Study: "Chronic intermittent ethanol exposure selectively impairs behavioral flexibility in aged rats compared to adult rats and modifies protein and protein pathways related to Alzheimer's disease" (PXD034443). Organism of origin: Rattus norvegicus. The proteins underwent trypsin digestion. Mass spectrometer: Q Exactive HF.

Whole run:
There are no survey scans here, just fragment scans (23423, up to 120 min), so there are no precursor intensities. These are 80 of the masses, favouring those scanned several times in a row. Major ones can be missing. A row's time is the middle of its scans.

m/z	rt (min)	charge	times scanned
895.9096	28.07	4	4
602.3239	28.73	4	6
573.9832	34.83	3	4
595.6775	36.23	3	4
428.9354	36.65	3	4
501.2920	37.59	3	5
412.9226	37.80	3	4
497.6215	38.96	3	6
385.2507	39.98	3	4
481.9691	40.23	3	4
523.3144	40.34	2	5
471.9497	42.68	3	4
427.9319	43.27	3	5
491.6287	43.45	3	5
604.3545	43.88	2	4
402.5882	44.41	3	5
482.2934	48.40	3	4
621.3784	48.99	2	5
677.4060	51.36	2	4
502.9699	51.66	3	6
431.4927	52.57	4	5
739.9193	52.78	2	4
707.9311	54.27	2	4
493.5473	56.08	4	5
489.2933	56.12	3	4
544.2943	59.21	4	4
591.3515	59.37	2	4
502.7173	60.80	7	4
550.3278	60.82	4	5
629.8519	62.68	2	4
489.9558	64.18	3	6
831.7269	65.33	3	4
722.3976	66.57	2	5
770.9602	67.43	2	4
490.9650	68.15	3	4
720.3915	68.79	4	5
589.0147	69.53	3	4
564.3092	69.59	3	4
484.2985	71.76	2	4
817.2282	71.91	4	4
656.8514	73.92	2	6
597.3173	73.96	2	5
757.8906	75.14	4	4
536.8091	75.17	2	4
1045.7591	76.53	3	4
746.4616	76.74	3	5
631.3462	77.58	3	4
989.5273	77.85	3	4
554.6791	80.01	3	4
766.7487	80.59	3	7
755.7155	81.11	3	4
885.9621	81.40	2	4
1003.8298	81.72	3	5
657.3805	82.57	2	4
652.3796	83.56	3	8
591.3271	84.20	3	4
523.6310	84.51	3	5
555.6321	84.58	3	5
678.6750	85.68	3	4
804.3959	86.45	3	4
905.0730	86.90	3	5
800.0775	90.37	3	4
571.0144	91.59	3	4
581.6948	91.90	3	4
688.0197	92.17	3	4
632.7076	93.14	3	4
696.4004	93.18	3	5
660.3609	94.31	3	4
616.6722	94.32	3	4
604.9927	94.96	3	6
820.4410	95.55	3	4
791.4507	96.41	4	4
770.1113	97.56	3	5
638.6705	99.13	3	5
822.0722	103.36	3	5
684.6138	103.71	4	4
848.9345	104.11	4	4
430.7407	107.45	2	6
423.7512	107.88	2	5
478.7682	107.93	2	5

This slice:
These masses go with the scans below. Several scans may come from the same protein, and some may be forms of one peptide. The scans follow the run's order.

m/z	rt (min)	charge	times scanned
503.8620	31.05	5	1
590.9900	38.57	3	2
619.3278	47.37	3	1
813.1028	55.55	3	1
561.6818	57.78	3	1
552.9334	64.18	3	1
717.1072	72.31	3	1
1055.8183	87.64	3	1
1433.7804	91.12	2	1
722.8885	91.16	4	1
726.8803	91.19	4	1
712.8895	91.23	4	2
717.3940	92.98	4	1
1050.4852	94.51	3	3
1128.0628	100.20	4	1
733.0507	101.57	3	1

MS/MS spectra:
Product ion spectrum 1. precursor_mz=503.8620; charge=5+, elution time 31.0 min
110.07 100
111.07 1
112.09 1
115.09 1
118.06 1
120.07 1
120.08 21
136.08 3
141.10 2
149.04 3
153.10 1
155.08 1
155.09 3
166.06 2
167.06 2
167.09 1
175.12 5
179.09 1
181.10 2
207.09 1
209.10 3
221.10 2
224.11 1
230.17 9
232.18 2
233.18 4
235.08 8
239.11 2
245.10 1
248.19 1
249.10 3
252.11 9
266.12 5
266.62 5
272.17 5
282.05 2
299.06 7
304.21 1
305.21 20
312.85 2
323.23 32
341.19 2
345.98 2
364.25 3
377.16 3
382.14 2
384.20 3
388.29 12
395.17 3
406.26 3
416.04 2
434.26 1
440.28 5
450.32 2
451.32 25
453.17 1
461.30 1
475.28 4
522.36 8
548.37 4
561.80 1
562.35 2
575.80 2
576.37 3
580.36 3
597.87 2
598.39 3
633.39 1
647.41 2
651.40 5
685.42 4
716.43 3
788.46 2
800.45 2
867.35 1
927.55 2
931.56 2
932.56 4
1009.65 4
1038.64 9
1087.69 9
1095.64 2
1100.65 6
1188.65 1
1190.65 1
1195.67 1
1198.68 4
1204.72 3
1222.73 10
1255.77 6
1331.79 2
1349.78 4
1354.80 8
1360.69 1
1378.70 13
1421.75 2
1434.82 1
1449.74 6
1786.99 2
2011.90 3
Fragment assignments: y(1) at 451.32; y(2) at 598.39; y(3) at 685.42; y(4) at 800.45; b(2) at 266.12; b(3) at 395.17; b(4)^2+ at 266.62; b(6)^3+ at 341.19; b(7)^2+ at 575.80; b(7)^3+ at 384.20; b(9) at 1378.70; b(10) at 1449.74; b(2)-NH3 at 249.10; b(3)-H2O at 377.16; b(9)-H2O at 1360.69; a(10) at 1421.75; internal HED at 382.14; internal DAHE at 453.17; imm H at 110.07; imm F at 120.08; cleaved tag at 305.21
Best candidate: HQEHK[TMTpro]GEIDAHEDSFK[TMTpro]
Estimated probability: 99%
From: Spectrin alpha chain, non-erythrocytic 1 (Sptan1, P16086)

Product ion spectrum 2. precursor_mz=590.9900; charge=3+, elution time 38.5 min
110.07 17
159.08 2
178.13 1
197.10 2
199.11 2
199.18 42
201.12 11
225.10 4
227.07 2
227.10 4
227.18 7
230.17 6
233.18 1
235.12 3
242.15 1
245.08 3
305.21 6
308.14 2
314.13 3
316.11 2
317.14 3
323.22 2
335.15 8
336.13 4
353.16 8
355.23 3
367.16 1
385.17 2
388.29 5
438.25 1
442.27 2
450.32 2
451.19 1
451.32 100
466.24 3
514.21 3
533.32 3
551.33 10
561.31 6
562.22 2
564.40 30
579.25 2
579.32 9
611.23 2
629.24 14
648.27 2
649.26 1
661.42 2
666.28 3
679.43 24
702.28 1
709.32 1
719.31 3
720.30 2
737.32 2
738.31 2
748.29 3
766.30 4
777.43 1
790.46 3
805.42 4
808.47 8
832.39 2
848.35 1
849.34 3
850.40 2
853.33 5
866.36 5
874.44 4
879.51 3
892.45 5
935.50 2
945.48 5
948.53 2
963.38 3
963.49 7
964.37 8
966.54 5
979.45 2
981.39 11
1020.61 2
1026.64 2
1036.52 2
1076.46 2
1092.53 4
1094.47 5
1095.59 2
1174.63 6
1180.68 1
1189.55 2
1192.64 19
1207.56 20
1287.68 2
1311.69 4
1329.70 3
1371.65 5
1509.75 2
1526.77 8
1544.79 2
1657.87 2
Fragment assignments: y(1) at 451.32; y(2) at 564.40; y(3) at 679.43; y(4) at 808.47; y(5) at 879.51; y(6) at 966.54; y(7) at 1095.59; y(8) at 1192.64; y(9) at 1329.70; y(11) at 1544.79; y(12) at 1657.87; b(2) at 227.18; b(3) at 355.23; b(4) at 442.27; b(5) at 579.32; b(7) at 805.42; b(8) at 892.45; b(9) at 963.49; b(10) at 1092.53; b(11) at 1207.56; y(3)-H2O at 661.42; y(4)-H2O at 790.46; y(6)-H2O at 948.53; y(8)-H2O at 1174.63; y(9)-H2O at 1311.69; y(11)-H2O at 1526.77; b(5)-H2O at 561.31; b(8)-H2O at 874.44; b(9)-H2O at 945.48; b(11)-H2O at 1189.55; a(2) at 199.18; a(5) at 551.33; a(7) at 777.43; a(9) at 935.50; internal SA at 159.08; internal SH-CO at 197.10; internal PE-CO at 199.11; internal SH at 225.10; internal ED-H2O at 227.07; internal PE at 227.10; internal HP at 235.12; internal IQ at 242.15; internal ED at 245.08; internal PES at 314.13; internal AED at 316.11; internal QSH-H2O at 335.15; internal QSH at 353.16; internal PESA at 385.17; internal SHPE at 451.19; internal IQSH at 466.24; internal PESAE at 514.21; internal PESAED at 629.24; imm H at 110.07; cleaved tag at 305.21
Best candidate: LIQSHPESAEDLK[TMTpro]
Estimated probability: 99%
From: Spectrin alpha chain, non-erythrocytic 1 (Sptan1, P16086)

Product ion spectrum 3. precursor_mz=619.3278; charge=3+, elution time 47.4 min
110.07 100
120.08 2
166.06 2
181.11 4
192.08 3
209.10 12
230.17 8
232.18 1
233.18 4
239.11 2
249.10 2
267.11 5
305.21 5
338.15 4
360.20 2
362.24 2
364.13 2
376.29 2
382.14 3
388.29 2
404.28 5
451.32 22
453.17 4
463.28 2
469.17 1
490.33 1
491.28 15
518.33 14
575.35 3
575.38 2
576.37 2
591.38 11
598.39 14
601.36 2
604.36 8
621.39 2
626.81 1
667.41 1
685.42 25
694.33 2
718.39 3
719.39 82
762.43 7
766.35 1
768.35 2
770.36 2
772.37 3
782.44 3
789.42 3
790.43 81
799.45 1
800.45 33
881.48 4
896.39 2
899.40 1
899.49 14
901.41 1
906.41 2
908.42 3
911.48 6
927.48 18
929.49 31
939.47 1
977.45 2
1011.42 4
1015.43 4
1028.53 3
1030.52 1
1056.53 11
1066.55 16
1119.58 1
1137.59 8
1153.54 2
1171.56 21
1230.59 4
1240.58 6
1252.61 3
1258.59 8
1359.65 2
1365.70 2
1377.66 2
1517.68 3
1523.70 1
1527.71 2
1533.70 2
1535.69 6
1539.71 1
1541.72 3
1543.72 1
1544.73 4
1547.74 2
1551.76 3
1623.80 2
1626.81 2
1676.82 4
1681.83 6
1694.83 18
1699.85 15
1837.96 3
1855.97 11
Relative to scan 1, this peptide measures about 659.31 Da lighter. Recurring here: that scan's y(1), y(2), y(3) and y(4). Shifted by that mass: that scan's b(9) to 719.39 (b(4) here), b(10) to 790.43 (b(5) here).
Fragment assignments: y(1) at 451.32; y(2) at 598.39; y(3) at 685.42; y(4) at 800.45; y(5) at 929.49; y(6) at 1066.55; y(7) at 1137.59; y(8) at 1252.61; y(8)^2+ at 626.81; y(9) at 1365.70; b(1) at 362.24; b(2) at 491.28; b(3) at 604.36; b(4) at 719.39; b(5) at 790.43; b(6) at 927.48; b(7) at 1056.53; b(8) at 1171.56; b(9) at 1258.59; y(3)-H2O at 667.41; y(4)-H2O at 782.44; y(5)-H2O at 911.48; y(7)-H2O at 1119.58; b(8)-H2O at 1153.54; b(9)-H2O at 1240.58; b(10)-H2O^2+ at 694.33; a(2) at 463.28; a(3) at 576.37; a(5) at 762.43; a(6) at 899.49; a(7) at 1028.53; a(9) at 1230.59; precursor at 1855.97; internal AH-CO at 181.11; internal AH at 209.10; internal HE-CO at 239.11; internal HE-H2O at 249.10; internal HE at 267.11; internal AHE at 338.15; internal HED-H2O at 364.13; internal HED at 382.14; internal DAHE at 453.17; internal HEDS at 469.17; imm H at 110.07; imm F at 120.08; cleaved tag at 305.21
Best candidate: [TMTpro]-GEIDAHEDSFK[TMTpro]
Estimated probability: 99%
From: Spectrin alpha chain, non-erythrocytic 1 (Sptan1, P16086)

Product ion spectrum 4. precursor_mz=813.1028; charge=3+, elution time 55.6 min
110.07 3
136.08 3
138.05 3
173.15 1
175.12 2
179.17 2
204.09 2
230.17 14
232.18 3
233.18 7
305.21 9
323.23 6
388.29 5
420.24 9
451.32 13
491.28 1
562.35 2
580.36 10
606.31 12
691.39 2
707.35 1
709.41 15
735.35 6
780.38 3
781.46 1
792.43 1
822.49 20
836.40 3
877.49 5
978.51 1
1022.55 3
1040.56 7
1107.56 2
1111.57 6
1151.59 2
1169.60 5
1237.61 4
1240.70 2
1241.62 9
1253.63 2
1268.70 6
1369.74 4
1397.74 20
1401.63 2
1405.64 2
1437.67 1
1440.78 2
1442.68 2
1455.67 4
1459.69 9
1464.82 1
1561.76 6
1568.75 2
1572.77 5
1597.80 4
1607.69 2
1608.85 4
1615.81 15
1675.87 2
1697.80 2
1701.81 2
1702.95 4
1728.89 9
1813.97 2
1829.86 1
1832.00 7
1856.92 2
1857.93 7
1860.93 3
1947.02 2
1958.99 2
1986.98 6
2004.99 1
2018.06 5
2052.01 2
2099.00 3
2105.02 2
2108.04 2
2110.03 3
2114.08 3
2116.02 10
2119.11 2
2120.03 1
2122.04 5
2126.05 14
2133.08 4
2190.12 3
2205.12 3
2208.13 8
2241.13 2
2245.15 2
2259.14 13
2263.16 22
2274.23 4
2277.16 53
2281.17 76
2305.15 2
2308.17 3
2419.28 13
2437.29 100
Fragment assignments: y(1) at 451.32; y(2) at 580.36; y(3) at 709.41; y(4) at 822.49; y(5) at 1040.56; y(6) at 1169.60; y(8) at 1702.95; y(9) at 1832.00; y(10) at 1947.02; y(11) at 2018.06; b(1) at 420.24; b(2) at 491.28; b(3) at 606.31; b(4) at 735.35; b(5) at 836.40; b(6) at 1268.70; b(7) at 1397.74; b(8) at 1615.81; b(9) at 1728.89; b(10) at 1857.93; b(11) at 1986.98; y(2)-H2O at 562.35; y(3)-H2O at 691.39; y(5)-H2O at 1022.55; y(6)-H2O at 1151.59; y(9)-H2O at 1813.97; b(8)-H2O at 1597.80; a(4) at 707.35; a(6) at 1240.70; a(7) at 1369.74; a(11) at 1958.99; precursor at 2437.29; cleaved tag at 305.21
Best candidate: [TMTpro]-DADETK[TMTpro]EW[Dioxidation]IEEK[TMTpro]
Estimated probability: 90%
From: Spectrin alpha chain, non-erythrocytic 1 (Sptan1, P16086)

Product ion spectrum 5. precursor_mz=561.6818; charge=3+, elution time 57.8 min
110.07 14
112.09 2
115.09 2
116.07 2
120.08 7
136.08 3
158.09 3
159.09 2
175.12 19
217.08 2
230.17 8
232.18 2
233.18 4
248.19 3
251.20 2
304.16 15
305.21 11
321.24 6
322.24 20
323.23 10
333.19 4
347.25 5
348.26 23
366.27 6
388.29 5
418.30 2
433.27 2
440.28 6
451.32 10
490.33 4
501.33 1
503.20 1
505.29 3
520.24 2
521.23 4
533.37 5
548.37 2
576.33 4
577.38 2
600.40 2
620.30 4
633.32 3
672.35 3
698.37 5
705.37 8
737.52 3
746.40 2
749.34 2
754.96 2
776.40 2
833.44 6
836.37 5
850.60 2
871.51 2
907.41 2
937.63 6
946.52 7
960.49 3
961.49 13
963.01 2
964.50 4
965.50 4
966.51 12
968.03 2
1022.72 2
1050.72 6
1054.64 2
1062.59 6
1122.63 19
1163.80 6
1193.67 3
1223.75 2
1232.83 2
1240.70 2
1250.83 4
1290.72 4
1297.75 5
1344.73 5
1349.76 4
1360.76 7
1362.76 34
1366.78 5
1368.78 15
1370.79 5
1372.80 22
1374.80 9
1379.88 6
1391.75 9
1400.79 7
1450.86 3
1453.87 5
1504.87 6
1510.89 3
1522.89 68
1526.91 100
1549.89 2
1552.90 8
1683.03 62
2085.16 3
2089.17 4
Fragment assignments: y(1) at 175.12; y(2) at 304.16; y(4) at 520.24; y(5) at 633.32; y(6) at 746.40; y(7) at 833.44; y(8) at 946.52; b(1) at 737.52; b(2) at 850.60; b(3) at 937.63; b(4) at 1050.72; b(5) at 1163.80; b(6) at 1250.83; b(7) at 1379.88; b(8)^2+ at 754.96; y(1)-NH3 at 158.09; y(4)-NH3 at 503.20; b(6)-H2O at 1232.83; a(4) at 1022.72; precursor at 1683.03; imm R-NH3 at 112.09; cleaved tag at 305.21
Best candidate: [TMTpro]-K[TMTpro]LSILSEER
Estimated probability: 90%
From: Spectrin alpha chain, non-erythrocytic 1 (Sptan1, P16086)

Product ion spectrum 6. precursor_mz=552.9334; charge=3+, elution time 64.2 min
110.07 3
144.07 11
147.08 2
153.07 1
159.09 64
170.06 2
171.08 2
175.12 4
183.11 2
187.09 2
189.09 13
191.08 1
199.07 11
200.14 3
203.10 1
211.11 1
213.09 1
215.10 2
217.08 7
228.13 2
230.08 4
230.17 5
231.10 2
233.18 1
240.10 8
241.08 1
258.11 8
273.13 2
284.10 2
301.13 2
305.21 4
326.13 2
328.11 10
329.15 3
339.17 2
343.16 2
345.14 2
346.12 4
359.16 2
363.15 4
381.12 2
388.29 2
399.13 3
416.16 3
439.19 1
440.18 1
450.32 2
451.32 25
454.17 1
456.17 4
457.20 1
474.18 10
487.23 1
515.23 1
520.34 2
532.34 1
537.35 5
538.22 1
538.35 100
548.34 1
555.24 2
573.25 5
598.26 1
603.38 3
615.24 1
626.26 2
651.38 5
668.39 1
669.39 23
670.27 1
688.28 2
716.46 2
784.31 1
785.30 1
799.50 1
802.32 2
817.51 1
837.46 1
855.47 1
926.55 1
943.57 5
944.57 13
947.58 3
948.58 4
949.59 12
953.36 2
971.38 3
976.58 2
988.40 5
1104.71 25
Fragment assignments: y(1) at 451.32; y(2) at 538.35; y(3) at 669.39; y(4) at 855.47; b(2) at 217.08; b(3) at 346.12; b(4) at 474.18; b(5) at 573.25; b(6) at 688.28; b(7) at 802.32; b(8) at 988.40; y(2)-H2O at 520.34; y(3)-H2O at 651.38; y(4)-H2O at 837.46; b(2)-H2O at 199.07; b(3)-H2O at 328.11; b(4)-H2O at 456.17; b(5)-H2O at 555.24; b(6)-H2O at 670.27; b(7)-H2O at 784.31; b(7)-NH3 at 785.30; b(8)-NH3 at 971.38; a(2) at 189.09; internal QV-CO at 200.14; internal TE-CO at 203.10; internal TE-H2O at 213.09; internal VD at 215.10; internal QV at 228.13; internal DN at 230.08; internal TE at 231.10; internal EQ-H2O at 240.10; internal EQ at 258.11; internal NW-CO at 273.13; internal NW at 301.13; internal VDN at 329.15; internal QVD at 343.16; internal TEQ at 359.16; internal DNW at 416.16; internal QVDN at 457.20; internal VDNW at 515.23; imm W at 159.09; cleaved tag at 305.21
Best candidate: DTEQVDNWMSK[TMTpro]
Estimated probability: 99%
From: Spectrin alpha chain, non-erythrocytic 1 (Sptan1, P16086)

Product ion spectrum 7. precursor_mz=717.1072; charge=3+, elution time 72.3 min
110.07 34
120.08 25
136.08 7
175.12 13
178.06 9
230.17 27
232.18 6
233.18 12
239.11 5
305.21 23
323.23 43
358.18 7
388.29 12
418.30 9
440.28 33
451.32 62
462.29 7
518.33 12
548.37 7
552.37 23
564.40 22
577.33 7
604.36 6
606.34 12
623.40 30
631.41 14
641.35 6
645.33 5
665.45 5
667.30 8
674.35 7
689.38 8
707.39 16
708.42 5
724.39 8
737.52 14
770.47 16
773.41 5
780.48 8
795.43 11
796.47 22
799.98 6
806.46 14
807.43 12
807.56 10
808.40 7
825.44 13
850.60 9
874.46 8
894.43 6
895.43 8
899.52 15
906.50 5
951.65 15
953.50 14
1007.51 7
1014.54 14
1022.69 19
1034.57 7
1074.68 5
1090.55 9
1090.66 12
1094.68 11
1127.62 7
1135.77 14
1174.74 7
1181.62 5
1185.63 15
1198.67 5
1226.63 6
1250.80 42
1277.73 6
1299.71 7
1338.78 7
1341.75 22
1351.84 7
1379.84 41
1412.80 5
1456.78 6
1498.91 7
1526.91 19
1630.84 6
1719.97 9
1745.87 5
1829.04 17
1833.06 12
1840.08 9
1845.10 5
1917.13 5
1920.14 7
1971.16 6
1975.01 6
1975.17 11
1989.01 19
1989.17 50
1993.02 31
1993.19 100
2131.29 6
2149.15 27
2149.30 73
Fragment assignments: y(1) at 451.32; y(2) at 552.37; y(3) at 623.40; y(4) at 770.47; y(5) at 899.52; y(6) at 1014.54; y(7) at 1127.62; y(8) at 1198.67; y(9) at 1299.71; y(10) at 1412.80; b(1) at 737.52; b(2) at 850.60; b(3) at 951.65; b(4) at 1022.69; b(5) at 1135.77; b(6) at 1250.80; b(7) at 1379.84; b(8) at 1526.91; a(7) at 1351.84; a(8) at 1498.91; precursor at 2149.30; imm F at 120.08; cleaved tag at 305.21
Best candidate: [TMTpro]-K[TMTpro]ITALDEFATK[TMTpro]
Estimated probability: 99%
From: Spectrin alpha chain, non-erythrocytic 1 (Sptan1, P16086)

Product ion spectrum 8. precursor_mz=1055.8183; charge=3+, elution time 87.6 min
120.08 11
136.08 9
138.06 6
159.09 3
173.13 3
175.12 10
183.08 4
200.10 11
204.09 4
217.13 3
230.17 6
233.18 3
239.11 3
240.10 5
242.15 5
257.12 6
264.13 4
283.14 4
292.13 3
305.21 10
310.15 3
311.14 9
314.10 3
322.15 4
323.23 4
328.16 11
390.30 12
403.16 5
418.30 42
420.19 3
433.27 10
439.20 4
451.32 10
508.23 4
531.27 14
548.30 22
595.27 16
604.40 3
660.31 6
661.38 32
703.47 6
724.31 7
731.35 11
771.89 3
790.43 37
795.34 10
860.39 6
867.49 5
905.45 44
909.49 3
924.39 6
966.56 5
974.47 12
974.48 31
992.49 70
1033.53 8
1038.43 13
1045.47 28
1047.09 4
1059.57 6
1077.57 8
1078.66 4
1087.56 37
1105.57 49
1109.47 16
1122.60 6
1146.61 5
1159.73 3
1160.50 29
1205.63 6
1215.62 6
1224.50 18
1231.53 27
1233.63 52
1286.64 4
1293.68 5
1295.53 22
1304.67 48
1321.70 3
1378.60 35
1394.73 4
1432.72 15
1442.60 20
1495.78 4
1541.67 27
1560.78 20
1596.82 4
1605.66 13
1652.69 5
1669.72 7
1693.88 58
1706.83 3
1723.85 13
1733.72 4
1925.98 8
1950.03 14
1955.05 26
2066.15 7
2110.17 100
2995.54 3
Fragment assignments: y(1) at 175.12; y(2) at 322.15; y(3) at 508.23; y(4) at 595.27; y(5) at 724.31; y(6) at 795.34; y(7) at 924.39; y(8) at 1038.43; y(9) at 1109.47; y(10) at 1224.50; y(11) at 1295.53; y(12) at 1442.60; y(13) at 1605.66; y(14) at 1733.72; b(1) at 433.27; b(2) at 548.30; b(3) at 661.38; b(4) at 790.43; b(5) at 905.45; b(6) at 992.49; b(7) at 1105.57; b(8) at 1233.63; b(9) at 1304.67; b(10) at 1432.72; b(11) at 1560.78; b(12) at 1723.85; y(5)-CH4SO at 660.31; y(6)-CH4SO at 731.35; y(7)-CH4SO at 860.39; y(9)-CH4SO at 1045.47; y(10)-CH4SO at 1160.50; y(11)-CH4SO at 1231.53; y(12)-CH4SO at 1378.60; y(13)-CH4SO at 1541.67; y(14)-CH4SO at 1669.72; b(2)-NH3 at 531.27; b(6)-H2O at 974.47; b(7)-H2O at 1087.56; b(8)-H2O at 1215.62; b(9)-H2O at 1286.64; b(12)-NH3 at 1706.83; a(7) at 1077.57; a(8) at 1205.63; internal QA at 200.10; internal LQ at 242.15; internal QQ at 257.12; internal QY-CO at 264.13; internal QY at 292.13; internal QAQ at 328.16; internal ESW at 403.16; internal QQY at 420.19; internal QYF at 439.20; imm F at 120.08; imm Y at 136.08; imm W at 159.09; cleaved tag at 305.21
Best candidate: [TMTpro]-QDLEDSLQAQQYFADANEAESWM[Oxidation]R
Estimated probability: 99%
From: Spectrin alpha chain, non-erythrocytic 1 (Sptan1, P16086)

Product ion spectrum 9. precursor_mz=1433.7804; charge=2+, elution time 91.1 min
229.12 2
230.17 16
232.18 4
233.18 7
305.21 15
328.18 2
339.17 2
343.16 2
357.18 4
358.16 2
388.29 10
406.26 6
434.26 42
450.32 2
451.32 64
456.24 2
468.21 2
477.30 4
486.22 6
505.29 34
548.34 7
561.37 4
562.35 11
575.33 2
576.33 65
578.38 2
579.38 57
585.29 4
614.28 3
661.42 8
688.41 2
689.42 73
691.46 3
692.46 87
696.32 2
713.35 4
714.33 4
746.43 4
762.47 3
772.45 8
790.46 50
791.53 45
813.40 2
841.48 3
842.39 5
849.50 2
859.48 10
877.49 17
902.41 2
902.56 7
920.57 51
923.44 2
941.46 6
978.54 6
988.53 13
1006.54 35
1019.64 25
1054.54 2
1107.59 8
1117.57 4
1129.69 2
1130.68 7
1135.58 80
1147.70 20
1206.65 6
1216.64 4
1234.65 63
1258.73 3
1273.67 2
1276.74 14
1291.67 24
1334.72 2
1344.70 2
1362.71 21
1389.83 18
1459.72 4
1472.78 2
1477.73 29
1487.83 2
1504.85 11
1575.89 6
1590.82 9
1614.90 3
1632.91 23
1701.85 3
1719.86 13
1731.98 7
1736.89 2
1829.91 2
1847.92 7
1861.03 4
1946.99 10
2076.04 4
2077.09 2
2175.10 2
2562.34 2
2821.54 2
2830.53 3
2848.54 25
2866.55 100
Fragment assignments: y(1) at 451.32; y(2) at 579.38; y(3) at 692.46; y(4) at 791.53; y(5) at 920.57; y(6) at 1019.64; y(7) at 1147.70; y(8) at 1276.74; y(9) at 1389.83; y(10) at 1504.85; y(11) at 1575.89; y(12) at 1632.91; y(13) at 1731.98; y(14) at 1861.03; y(16) at 2077.09; b(1) at 434.26; b(2) at 505.29; b(3) at 576.33; b(4) at 689.42; b(5) at 790.46; b(6) at 877.49; b(7) at 1006.54; b(8) at 1135.58; b(9) at 1234.65; b(10) at 1291.67; b(11) at 1362.71; b(12) at 1477.73; b(13) at 1590.82; b(14) at 1719.86; b(15) at 1847.92; b(16) at 1946.99; b(17) at 2076.04; b(18) at 2175.10; y(2)-H2O at 561.37; y(2)-NH3 at 562.35; y(5)-H2O at 902.56; y(7)-H2O at 1129.69; y(7)-NH3 at 1130.68; y(8)-H2O at 1258.73; y(10)-NH3 at 1487.83; y(12)-H2O at 1614.90; b(5)-H2O at 772.45; b(6)-H2O at 859.48; b(7)-H2O at 988.53; b(8)-H2O at 1117.57; b(9)-H2O at 1216.64; b(10)-H2O at 1273.67; b(11)-H2O at 1344.70; b(12)-H2O at 1459.72; b(14)-H2O at 1701.85; b(15)-H2O at 1829.91; a(1) at 406.26; a(2) at 477.30; a(3) at 548.34; a(4) at 661.42; a(5) at 762.47; a(6) at 849.50; a(7) at 978.54; a(8) at 1107.59; a(9) at 1206.65; a(11) at 1334.72; precursor at 2866.55; internal EV at 229.12; internal EQV-H2O at 339.17; internal VGAD at 343.16; internal EQV at 357.18; internal EEV at 358.16; internal QVEV at 456.24; internal DLEQ at 486.22; cleaved tag at 305.21
Best candidate: [TMTpro]-EAALTSEEVGADLEQVEVLQK[TMTpro]
Estimated probability: 99%
From: Spectrin alpha chain, non-erythrocytic 1 (Sptan1, P16086)

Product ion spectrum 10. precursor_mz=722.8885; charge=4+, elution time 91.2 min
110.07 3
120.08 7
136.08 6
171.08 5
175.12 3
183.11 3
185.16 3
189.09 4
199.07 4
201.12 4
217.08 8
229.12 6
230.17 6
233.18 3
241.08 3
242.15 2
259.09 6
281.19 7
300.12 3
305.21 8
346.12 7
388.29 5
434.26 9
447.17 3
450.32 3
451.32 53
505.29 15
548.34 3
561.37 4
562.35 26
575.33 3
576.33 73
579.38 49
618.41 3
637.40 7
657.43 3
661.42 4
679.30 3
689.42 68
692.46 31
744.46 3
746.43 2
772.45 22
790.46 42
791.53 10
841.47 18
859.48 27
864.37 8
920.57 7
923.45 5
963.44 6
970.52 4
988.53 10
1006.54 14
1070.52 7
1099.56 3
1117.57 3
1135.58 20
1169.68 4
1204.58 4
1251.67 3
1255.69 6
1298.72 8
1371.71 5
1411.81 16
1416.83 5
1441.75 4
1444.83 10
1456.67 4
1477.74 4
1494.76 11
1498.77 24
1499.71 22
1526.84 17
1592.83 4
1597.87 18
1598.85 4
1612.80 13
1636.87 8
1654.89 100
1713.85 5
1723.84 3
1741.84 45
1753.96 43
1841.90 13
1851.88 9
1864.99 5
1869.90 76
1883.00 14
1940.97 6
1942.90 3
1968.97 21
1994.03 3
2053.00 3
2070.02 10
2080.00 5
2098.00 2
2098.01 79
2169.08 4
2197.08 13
Against scan 9, the neutral mass is about 21.98 Da heavier. Shared peaks include scan 9's b(7), b(8), b(12), y(1), y(2), y(3), y(4) and y(5). Moved by the same mass: scan 9's b(14) to 1741.84, b(15) to 1869.90, b(16) to 1968.97, b(17) to 2098.01, b(18) to 2197.08.
Fragment assignments: y(1) at 451.32; y(2) at 579.38; y(3) at 692.46; y(4) at 791.53; y(5) at 920.57; y(8) at 1298.72; y(9) at 1411.81; y(10) at 1526.84; y(11) at 1597.87; y(12) at 1654.89; y(13) at 1753.96; y(14) at 1883.00; b(1) at 434.26; b(2) at 505.29; b(3) at 576.33; b(4) at 689.42; b(5) at 790.46; b(7) at 1006.54; b(8) at 1135.58; b(12) at 1477.74; b(14) at 1741.84; b(15) at 1869.90; b(16) at 1968.97; b(17) at 2098.01; b(18) at 2197.08; y(2)-H2O at 561.37; y(2)-NH3 at 562.35; y(12)-H2O at 1636.87; y(14)-H2O at 1864.99; y(15)-H2O at 1994.03; b(5)-H2O at 772.45; b(6)-H2O at 859.48; b(7)-H2O at 988.53; b(8)-H2O at 1117.57; b(14)-H2O at 1723.84; b(15)-H2O at 1851.88; b(17)-H2O at 2080.00; a(3) at 548.34; a(4) at 661.42; a(14) at 1713.85; a(15) at 1841.90; a(16) at 1940.97; a(17) at 2070.02; a(18) at 2169.08; internal TS-H2O at 171.08; internal TS at 189.09; internal SE-H2O at 199.07; internal EV-CO at 201.12; internal SE at 217.08; internal EV at 229.12; internal EE-H2O at 241.08; internal LQ at 242.15; internal EE at 259.09; internal SEE at 346.12; internal TSEE at 447.17; cleaved tag at 305.21
Best candidate: [TMTpro]-EAALTSEEVGADLEQVEVLQK[TMTpro] with a sodium ion in place of a proton (+21.982 Da); the site is not settled
Estimated probability: 90%
From: Spectrin alpha chain, non-erythrocytic 1 (Sptan1, P16086)

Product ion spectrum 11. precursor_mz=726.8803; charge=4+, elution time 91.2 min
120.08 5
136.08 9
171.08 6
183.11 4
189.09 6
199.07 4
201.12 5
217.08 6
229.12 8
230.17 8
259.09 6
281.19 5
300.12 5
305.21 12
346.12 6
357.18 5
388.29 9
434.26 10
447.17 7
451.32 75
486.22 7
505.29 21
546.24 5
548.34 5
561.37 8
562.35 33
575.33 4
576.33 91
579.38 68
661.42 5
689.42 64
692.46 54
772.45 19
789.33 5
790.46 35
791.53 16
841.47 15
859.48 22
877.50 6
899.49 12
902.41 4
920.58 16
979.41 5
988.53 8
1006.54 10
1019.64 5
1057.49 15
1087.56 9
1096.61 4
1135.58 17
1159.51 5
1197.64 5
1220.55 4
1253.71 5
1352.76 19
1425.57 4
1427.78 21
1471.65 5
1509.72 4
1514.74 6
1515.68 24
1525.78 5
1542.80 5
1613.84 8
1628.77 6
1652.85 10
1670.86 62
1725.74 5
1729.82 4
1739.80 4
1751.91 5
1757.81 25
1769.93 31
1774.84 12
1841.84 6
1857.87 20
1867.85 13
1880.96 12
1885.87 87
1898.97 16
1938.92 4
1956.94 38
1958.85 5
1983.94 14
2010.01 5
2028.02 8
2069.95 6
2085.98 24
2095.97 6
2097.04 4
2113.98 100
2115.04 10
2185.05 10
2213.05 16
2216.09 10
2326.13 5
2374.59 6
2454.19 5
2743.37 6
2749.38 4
Relative to scan 9, the neutral mass is about 37.95 Da heavier. The peaks in common include scan 9's b(7), b(8), y(1), y(2), y(3), y(4), y(5) and y(6). Shifted by that mass: scan 9's b(12) to 1515.68, b(13) to 1628.77, b(14) to 1757.81, b(15) to 1885.87, b(17) to 2113.98.
Fragment assignments: y(1) at 451.32; y(2) at 579.38; y(3) at 692.46; y(4) at 791.53; y(5) at 920.58; y(6) at 1019.64; y(10) at 1542.80; y(11) at 1613.84; y(12) at 1670.86; y(13) at 1769.93; y(14) at 1898.97; y(15) at 2028.02; y(16) at 2115.04; y(17) at 2216.09; b(1) at 434.26; b(2) at 505.29; b(3) at 576.33; b(4) at 689.42; b(5) at 790.46; b(6) at 877.50; b(7) at 1006.54; b(8) at 1135.58; b(12) at 1515.68; b(13) at 1628.77; b(14) at 1757.81; b(15) at 1885.87; b(17) at 2113.98; b(18) at 2213.05; b(19) at 2326.13; b(20) at 2454.19; y(2)-H2O at 561.37; y(2)-NH3 at 562.35; y(10)-NH3 at 1525.78; y(12)-H2O at 1652.85; y(13)-H2O at 1751.91; y(14)-H2O at 1880.96; y(15)-H2O at 2010.01; y(16)-H2O at 2097.04; b(5)-H2O at 772.45; b(6)-H2O at 859.48; b(7)-H2O at 988.53; b(14)-H2O at 1739.80; b(15)-H2O at 1867.85; b(17)-H2O at 2095.97; a(3) at 548.34; a(4) at 661.42; a(14) at 1729.82; a(15) at 1857.87; a(17) at 2085.98; a(18) at 2185.05; internal TS-H2O at 171.08; internal TS at 189.09; internal SE-H2O at 199.07; internal EV-CO at 201.12; internal SE at 217.08; internal EV at 229.12; internal EE at 259.09; internal SEE at 346.12; internal EQV at 357.18; internal TSEE at 447.17; internal EQVE at 486.22; cleaved tag at 305.21
Best candidate: [TMTpro]-EAALTSEEVGADLEQVEVLQK[TMTpro] with a calcium ion in place of two protons (+37.947 Da) (unlocalised)
Estimated probability: 90%
From: Spectrin alpha chain, non-erythrocytic 1 (Sptan1, P16086)

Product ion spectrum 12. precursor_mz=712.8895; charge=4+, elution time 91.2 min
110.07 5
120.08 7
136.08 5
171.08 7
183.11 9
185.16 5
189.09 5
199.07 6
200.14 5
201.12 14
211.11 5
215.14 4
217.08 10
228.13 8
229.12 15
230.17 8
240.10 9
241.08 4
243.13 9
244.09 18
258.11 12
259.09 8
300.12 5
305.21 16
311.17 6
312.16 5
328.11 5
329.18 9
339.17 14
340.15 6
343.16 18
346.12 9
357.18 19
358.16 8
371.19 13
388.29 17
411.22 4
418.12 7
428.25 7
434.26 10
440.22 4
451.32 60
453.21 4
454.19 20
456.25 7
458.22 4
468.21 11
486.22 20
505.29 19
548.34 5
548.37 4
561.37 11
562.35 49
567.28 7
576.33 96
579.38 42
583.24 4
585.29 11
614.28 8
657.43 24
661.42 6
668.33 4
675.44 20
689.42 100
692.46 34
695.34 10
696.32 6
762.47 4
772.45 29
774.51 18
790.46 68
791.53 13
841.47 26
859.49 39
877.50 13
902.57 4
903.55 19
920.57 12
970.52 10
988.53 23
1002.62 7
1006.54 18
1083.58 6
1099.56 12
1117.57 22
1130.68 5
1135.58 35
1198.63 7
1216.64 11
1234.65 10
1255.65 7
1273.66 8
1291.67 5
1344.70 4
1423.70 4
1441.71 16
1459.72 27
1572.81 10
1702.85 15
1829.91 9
Fragment assignments: none
Best candidate: not identified

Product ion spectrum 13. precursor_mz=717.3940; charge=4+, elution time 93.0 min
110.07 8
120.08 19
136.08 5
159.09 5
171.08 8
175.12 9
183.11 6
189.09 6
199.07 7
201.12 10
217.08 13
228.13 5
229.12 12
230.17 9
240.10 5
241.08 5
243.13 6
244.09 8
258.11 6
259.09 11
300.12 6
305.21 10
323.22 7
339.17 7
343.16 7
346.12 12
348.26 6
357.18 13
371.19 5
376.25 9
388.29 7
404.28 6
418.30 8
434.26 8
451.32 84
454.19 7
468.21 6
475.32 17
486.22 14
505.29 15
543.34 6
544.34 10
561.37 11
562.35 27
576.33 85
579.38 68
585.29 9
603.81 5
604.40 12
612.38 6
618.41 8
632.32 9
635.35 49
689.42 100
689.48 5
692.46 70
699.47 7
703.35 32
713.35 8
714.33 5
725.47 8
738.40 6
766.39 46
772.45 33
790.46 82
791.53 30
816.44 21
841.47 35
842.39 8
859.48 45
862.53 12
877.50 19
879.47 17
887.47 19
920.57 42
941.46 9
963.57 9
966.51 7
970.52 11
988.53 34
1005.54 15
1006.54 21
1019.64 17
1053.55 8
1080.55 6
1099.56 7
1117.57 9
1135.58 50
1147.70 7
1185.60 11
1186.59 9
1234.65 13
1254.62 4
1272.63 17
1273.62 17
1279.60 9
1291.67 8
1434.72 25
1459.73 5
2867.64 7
Same neutral mass as scan 9, in a different charge state, but 2 min later. The peaks in common include scan 9's b(10), y(1), y(2), y(3), y(4), y(5), y(6) and y(7).
Fragment assignments: y(1) at 451.32; y(2) at 579.38; y(3) at 692.46; y(4) at 791.53; y(5) at 920.57; y(6) at 1019.64; y(7) at 1147.70; b(1) at 434.26; b(2) at 505.29; b(3) at 576.33; b(4) at 689.42; b(5) at 790.46; b(6) at 877.50; b(7) at 1006.54; b(8) at 1135.58; b(9) at 1234.65; b(10) at 1291.67; y(2)-H2O at 561.37; y(2)-NH3 at 562.35; b(5)-H2O at 772.45; b(6)-H2O at 859.48; b(7)-H2O at 988.53; b(8)-H2O at 1117.57; b(12)-H2O at 1459.73; internal TS-H2O at 171.08; internal TS at 189.09; internal SE-H2O at 199.07; internal EV-CO at 201.12; internal SE at 217.08; internal QV at 228.13; internal EV at 229.12; internal EQ-H2O at 240.10; internal EE-H2O at 241.08; internal LE at 243.13; internal GAD at 244.09; internal EQ at 258.11; internal EE at 259.09; internal EQV-H2O at 339.17; internal VGAD at 343.16; internal SEE at 346.12; internal EQV at 357.18; internal LEQ at 371.19; internal DLEQ at 486.22; cleaved tag at 305.21
Best candidate: [TMTpro]-EAALTSEEVGADLEQVEVLQK[TMTpro]
Estimated probability: 99%
From: Spectrin alpha chain, non-erythrocytic 1 (Sptan1, P16086)

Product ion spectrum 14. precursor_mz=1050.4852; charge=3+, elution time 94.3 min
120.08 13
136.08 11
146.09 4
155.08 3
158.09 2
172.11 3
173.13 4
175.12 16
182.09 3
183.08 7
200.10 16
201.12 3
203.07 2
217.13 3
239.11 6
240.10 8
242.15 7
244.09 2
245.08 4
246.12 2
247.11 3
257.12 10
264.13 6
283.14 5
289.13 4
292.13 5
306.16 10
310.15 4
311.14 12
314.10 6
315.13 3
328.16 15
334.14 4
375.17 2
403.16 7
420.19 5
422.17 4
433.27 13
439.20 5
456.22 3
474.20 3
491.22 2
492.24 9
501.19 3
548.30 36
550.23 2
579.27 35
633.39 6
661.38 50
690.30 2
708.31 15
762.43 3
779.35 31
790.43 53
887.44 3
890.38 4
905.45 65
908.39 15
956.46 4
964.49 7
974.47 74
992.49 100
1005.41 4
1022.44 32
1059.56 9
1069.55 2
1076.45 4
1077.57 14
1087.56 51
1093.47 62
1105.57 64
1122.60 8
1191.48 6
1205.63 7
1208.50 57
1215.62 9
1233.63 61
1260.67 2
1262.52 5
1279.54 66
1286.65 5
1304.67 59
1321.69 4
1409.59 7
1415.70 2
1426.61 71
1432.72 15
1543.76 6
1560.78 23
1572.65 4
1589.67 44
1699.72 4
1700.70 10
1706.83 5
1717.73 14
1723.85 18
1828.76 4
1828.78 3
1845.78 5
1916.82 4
Relative to scan 8, the neutral mass is about 16.00 Da lighter. The peaks in common include that scan's b(6), b(7), b(8), b(9), b(10), b(11), b(12) and y(1). Moved by the same mass: scan 8's y(2) to 306.16, y(3) to 492.24, y(4) to 579.27, y(5) to 708.31, y(6) to 779.35.
Fragment assignments: y(1) at 175.12; y(2) at 306.16; y(3) at 492.24; y(4) at 579.27; y(5) at 708.31; y(6) at 779.35; y(7) at 908.39; y(8) at 1022.44; y(9) at 1093.47; y(10) at 1208.50; y(11) at 1279.54; y(12) at 1426.61; y(13) at 1589.67; y(14) at 1717.73; y(15) at 1845.78; y(16) at 1916.82; b(1) at 433.27; b(2) at 548.30; b(3) at 661.38; b(4) at 790.43; b(5) at 905.45; b(6) at 992.49; b(7) at 1105.57; b(8) at 1233.63; b(9) at 1304.67; b(10) at 1432.72; b(11) at 1560.78; b(12) at 1723.85; y(1)-NH3 at 158.09; y(2)-NH3 at 289.13; y(5)-H2O at 690.30; y(7)-H2O at 890.38; y(8)-NH3 at 1005.41; y(9)-NH3 at 1076.45; y(10)-NH3 at 1191.48; y(11)-NH3 at 1262.52; y(12)-NH3 at 1409.59; y(13)-NH3 at 1572.65; y(14)-H2O at 1699.72; y(14)-NH3 at 1700.70; y(15)-NH3 at 1828.76; b(5)-H2O at 887.44; b(6)-H2O at 974.47; b(7)-H2O at 1087.56; b(8)-H2O at 1215.62; b(9)-H2O at 1286.65; b(10)-NH3 at 1415.70; b(11)-NH3 at 1543.76; b(12)-NH3 at 1706.83; a(3) at 633.39; a(4) at 762.43; a(6) at 964.49; a(7) at 1077.57; a(8) at 1205.63; internal QA-CO at 172.11; internal SL-CO at 173.13; internal QA at 200.10; internal SL at 201.12; internal DS at 203.07; internal LQ at 242.15; internal NE at 244.09; internal ED at 245.08; internal QQ at 257.12; internal QY-CO at 264.13; internal QY at 292.13; internal ANE at 315.13; internal QAQ at 328.16; internal FAD at 334.14; internal ESW at 403.16; internal QQY at 420.19; internal QYF at 439.20; internal QAQQ at 456.22; internal AQQY at 491.22; imm F at 120.08; imm Y at 136.08
Best candidate: [TMTpro]-QDLEDSLQAQQYFADANEAESWMR
Estimated probability: 99%
From: Spectrin alpha chain, non-erythrocytic 1 (Sptan1, P16086)

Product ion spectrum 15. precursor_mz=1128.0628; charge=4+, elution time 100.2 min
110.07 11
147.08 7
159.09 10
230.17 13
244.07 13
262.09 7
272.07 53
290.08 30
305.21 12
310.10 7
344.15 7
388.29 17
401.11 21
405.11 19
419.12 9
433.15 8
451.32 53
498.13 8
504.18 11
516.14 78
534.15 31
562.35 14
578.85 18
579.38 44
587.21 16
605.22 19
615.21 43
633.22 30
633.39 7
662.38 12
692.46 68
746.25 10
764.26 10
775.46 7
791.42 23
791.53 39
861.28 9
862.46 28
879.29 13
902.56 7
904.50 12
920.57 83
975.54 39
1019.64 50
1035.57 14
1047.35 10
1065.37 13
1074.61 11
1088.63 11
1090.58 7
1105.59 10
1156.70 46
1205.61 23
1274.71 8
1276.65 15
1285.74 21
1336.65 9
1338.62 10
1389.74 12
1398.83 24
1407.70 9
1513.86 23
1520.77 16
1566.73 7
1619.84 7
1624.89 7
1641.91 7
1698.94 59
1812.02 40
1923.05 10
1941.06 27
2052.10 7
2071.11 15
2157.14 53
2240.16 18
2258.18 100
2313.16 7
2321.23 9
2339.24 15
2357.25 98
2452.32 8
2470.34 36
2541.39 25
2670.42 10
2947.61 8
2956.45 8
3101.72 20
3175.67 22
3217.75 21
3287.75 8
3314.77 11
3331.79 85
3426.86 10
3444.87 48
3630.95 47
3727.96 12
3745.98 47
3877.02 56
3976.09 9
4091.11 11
Fragment assignments: y(1) at 451.32; y(2) at 579.38; y(3) at 692.46; y(4) at 791.53; y(5) at 920.57; y(6) at 1019.64; y(7) at 1156.70; y(7)^2+ at 578.85; y(8) at 1285.74; y(9) at 1398.83; y(10) at 1513.86; y(11) at 1641.91; y(12) at 1698.94; y(13) at 1812.02; y(14) at 1941.06; y(16) at 2157.14; y(17) at 2258.18; y(18) at 2357.25; y(19) at 2470.34; y(20) at 2541.39; y(21) at 2670.42; y(23) at 3217.75; y(24) at 3331.79; y(25) at 3444.87; y(26) at 3630.95; y(27) at 3745.98; y(28) at 3877.02; y(29) at 3976.09; y(30) at 4091.11; b(2) at 290.08; b(3) at 419.12; b(4) at 534.15; b(5) at 633.22; b(6) at 764.26; b(7) at 879.29; b(8) at 1065.37; y(2)-NH3 at 562.35; y(5)-H2O at 902.56; y(11)-NH3 at 1624.89; y(14)-H2O at 1923.05; y(15)-H2O at 2052.10; y(17)-H2O at 2240.16; y(18)-H2O at 2339.24; y(19)-H2O at 2452.32; y(24)-NH3 at 3314.77; y(25)-H2O at 3426.86; y(27)-H2O at 3727.96; b(2)-H2O at 272.07; b(3)-H2O at 401.11; b(4)-H2O at 516.14; b(5)-H2O at 615.21; b(6)-H2O at 746.25; b(7)-H2O at 861.28; b(8)-H2O at 1047.35; a(2) at 262.09; a(5) at 605.22; internal EDV at 344.15; internal C[Carbamidomethyl]ED at 405.11; internal MDW at 433.15; internal C[Carbamidomethyl]EDV at 504.18; internal K[TMTpro]EA at 633.39; internal NDK[TMTpro] at 662.38; internal INDK[TMTpro] at 775.46; internal NDK[TMTpro]E at 791.42; imm H at 110.07; imm W at 159.09; cleaved tag at 305.21
Best candidate: EC[Carbamidomethyl]EDVMDWINDK[TMTpro]EAIVTSEELGQDLEHVEVLQK[TMTpro]
Estimated probability: 99%
From: Spectrin alpha chain, non-erythrocytic 1 (Sptan1, P16086)

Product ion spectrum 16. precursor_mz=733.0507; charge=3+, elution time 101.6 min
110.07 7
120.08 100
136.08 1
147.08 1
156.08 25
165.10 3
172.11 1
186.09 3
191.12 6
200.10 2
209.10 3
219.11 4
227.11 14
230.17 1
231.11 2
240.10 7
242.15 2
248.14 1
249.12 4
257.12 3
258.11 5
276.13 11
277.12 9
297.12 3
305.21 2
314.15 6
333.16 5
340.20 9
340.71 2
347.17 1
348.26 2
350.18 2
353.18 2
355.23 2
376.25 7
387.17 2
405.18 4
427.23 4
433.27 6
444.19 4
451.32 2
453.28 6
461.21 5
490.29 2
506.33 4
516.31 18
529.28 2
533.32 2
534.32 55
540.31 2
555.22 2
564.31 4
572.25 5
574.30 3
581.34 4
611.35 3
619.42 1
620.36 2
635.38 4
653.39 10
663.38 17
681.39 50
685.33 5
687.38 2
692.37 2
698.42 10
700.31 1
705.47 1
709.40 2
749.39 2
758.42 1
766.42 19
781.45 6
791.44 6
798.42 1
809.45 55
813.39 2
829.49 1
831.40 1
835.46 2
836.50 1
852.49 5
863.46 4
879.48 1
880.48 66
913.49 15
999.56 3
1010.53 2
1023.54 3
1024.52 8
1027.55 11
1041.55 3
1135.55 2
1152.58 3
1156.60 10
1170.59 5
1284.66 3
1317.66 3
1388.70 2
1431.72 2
Fragment assignments: y(1) at 156.08; y(2) at 227.11; y(3) at 340.20; y(4) at 453.28; y(5) at 581.34; y(6) at 709.40; y(7) at 766.42; y(8) at 913.49; y(9) at 1041.55; y(10) at 1170.59; y(11) at 1317.66; y(12) at 1388.70; b(1) at 376.25; b(2) at 433.27; b(3) at 534.32; b(4) at 681.39; b(5) at 809.45; b(6) at 880.48; b(7) at 1027.55; b(8) at 1156.60; b(9) at 1284.66; b(10) at 1431.72; y(2)-H2O at 209.10; y(5)-NH3 at 564.31; y(6)-NH3 at 692.37; y(7)-NH3 at 749.39; y(9)-NH3 at 1024.52; y(10)-H2O at 1152.58; b(3)-H2O at 516.31; b(4)-H2O at 663.38; b(5)-H2O at 791.44; b(6)-NH3 at 863.46; b(7)-NH3 at 1010.53; a(1) at 348.26; a(3) at 506.33; a(4) at 653.39; a(5) at 781.45; a(6) at 852.49; a(7) at 999.56; internal QA-CO at 172.11; internal GQ at 186.09; internal AF-CO at 191.12; internal QA at 200.10; internal AF at 219.11; internal TF-H2O at 231.11; internal EQ-H2O at 240.10; internal QL at 242.15; internal FQ-CO at 248.14; internal TF at 249.12; internal QQ at 257.12; internal EQ at 258.11; internal FQ at 276.13; internal FE at 277.12; internal GQQ at 314.15; internal QFG at 333.16; internal FQA at 347.17; internal QLL at 355.23; internal FEQ-H2O at 387.17; internal FEQ at 405.18; internal GQQL at 427.23; internal QFGQ at 461.21; imm H at 110.07; imm F at 120.08; cleaved tag at 305.21
Best candidate: [TMTpro]-AGTFQAFEQFGQQLLAH
Estimated probability: 99%
From: Spectrin alpha chain, non-erythrocytic 1 (Sptan1, P16086)

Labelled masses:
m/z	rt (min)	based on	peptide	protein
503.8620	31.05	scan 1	HQEHK[TMTpro]GEIDAHEDSFK[TMTpro]	Sptan1
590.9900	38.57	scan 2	LIQSHPESAEDLK[TMTpro]	Sptan1
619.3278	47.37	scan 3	[TMTpro]-GEIDAHEDSFK[TMTpro]	Sptan1
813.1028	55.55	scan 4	[TMTpro]-DADETK[TMTpro]EW[Dioxidation]IEEK[TMTpro]	Sptan1
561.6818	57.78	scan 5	[TMTpro]-K[TMTpro]LSILSEER	Sptan1
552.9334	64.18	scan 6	DTEQVDNWMSK[TMTpro]	Sptan1
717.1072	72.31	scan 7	[TMTpro]-K[TMTpro]ITALDEFATK[TMTpro]	Sptan1
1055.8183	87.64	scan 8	[TMTpro]-QDLEDSLQAQQYFADANEAESWM[Oxidation]R	Sptan1
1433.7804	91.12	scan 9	[TMTpro]-EAALTSEEVGADLEQVEVLQK[TMTpro]	Sptan1
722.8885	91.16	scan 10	[TMTpro]-EAALTSEEVGADLEQVEVLQK[TMTpro] with a sodium ion in place of a proton (+21.982 Da); the site is not settled	Sptan1
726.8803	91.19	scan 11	[TMTpro]-EAALTSEEVGADLEQVEVLQK[TMTpro] with a calcium ion in place of two protons (+37.947 Da); the site is not settled	Sptan1
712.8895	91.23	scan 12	unlabelled	-
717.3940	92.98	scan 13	[TMTpro]-EAALTSEEVGADLEQVEVLQK[TMTpro]	Sptan1
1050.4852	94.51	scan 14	[TMTpro]-QDLEDSLQAQQYFADANEAESWMR	Sptan1
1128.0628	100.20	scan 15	EC[Carbamidomethyl]EDVMDWINDK[TMTpro]EAIVTSEELGQDLEHVEVLQK[TMTpro]	Sptan1
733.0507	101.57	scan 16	[TMTpro]-AGTFQAFEQFGQQLLAH	Sptan1

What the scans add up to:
- Scans 1, 2, 3, 4, 5, 6, 7, 8, 9, 10, 11, 13, 14, 15 and 16: 11 peptides of Spectrin alpha chain, non-erythrocytic 1 (Sptan1, P16086). These scans cover residues 157-189, 403-418, 441-449, 475-485, 522-532, 884-907, 1111-1131, 1241-1252, 1299-1311 and 1392-1408 of its 2472 residues.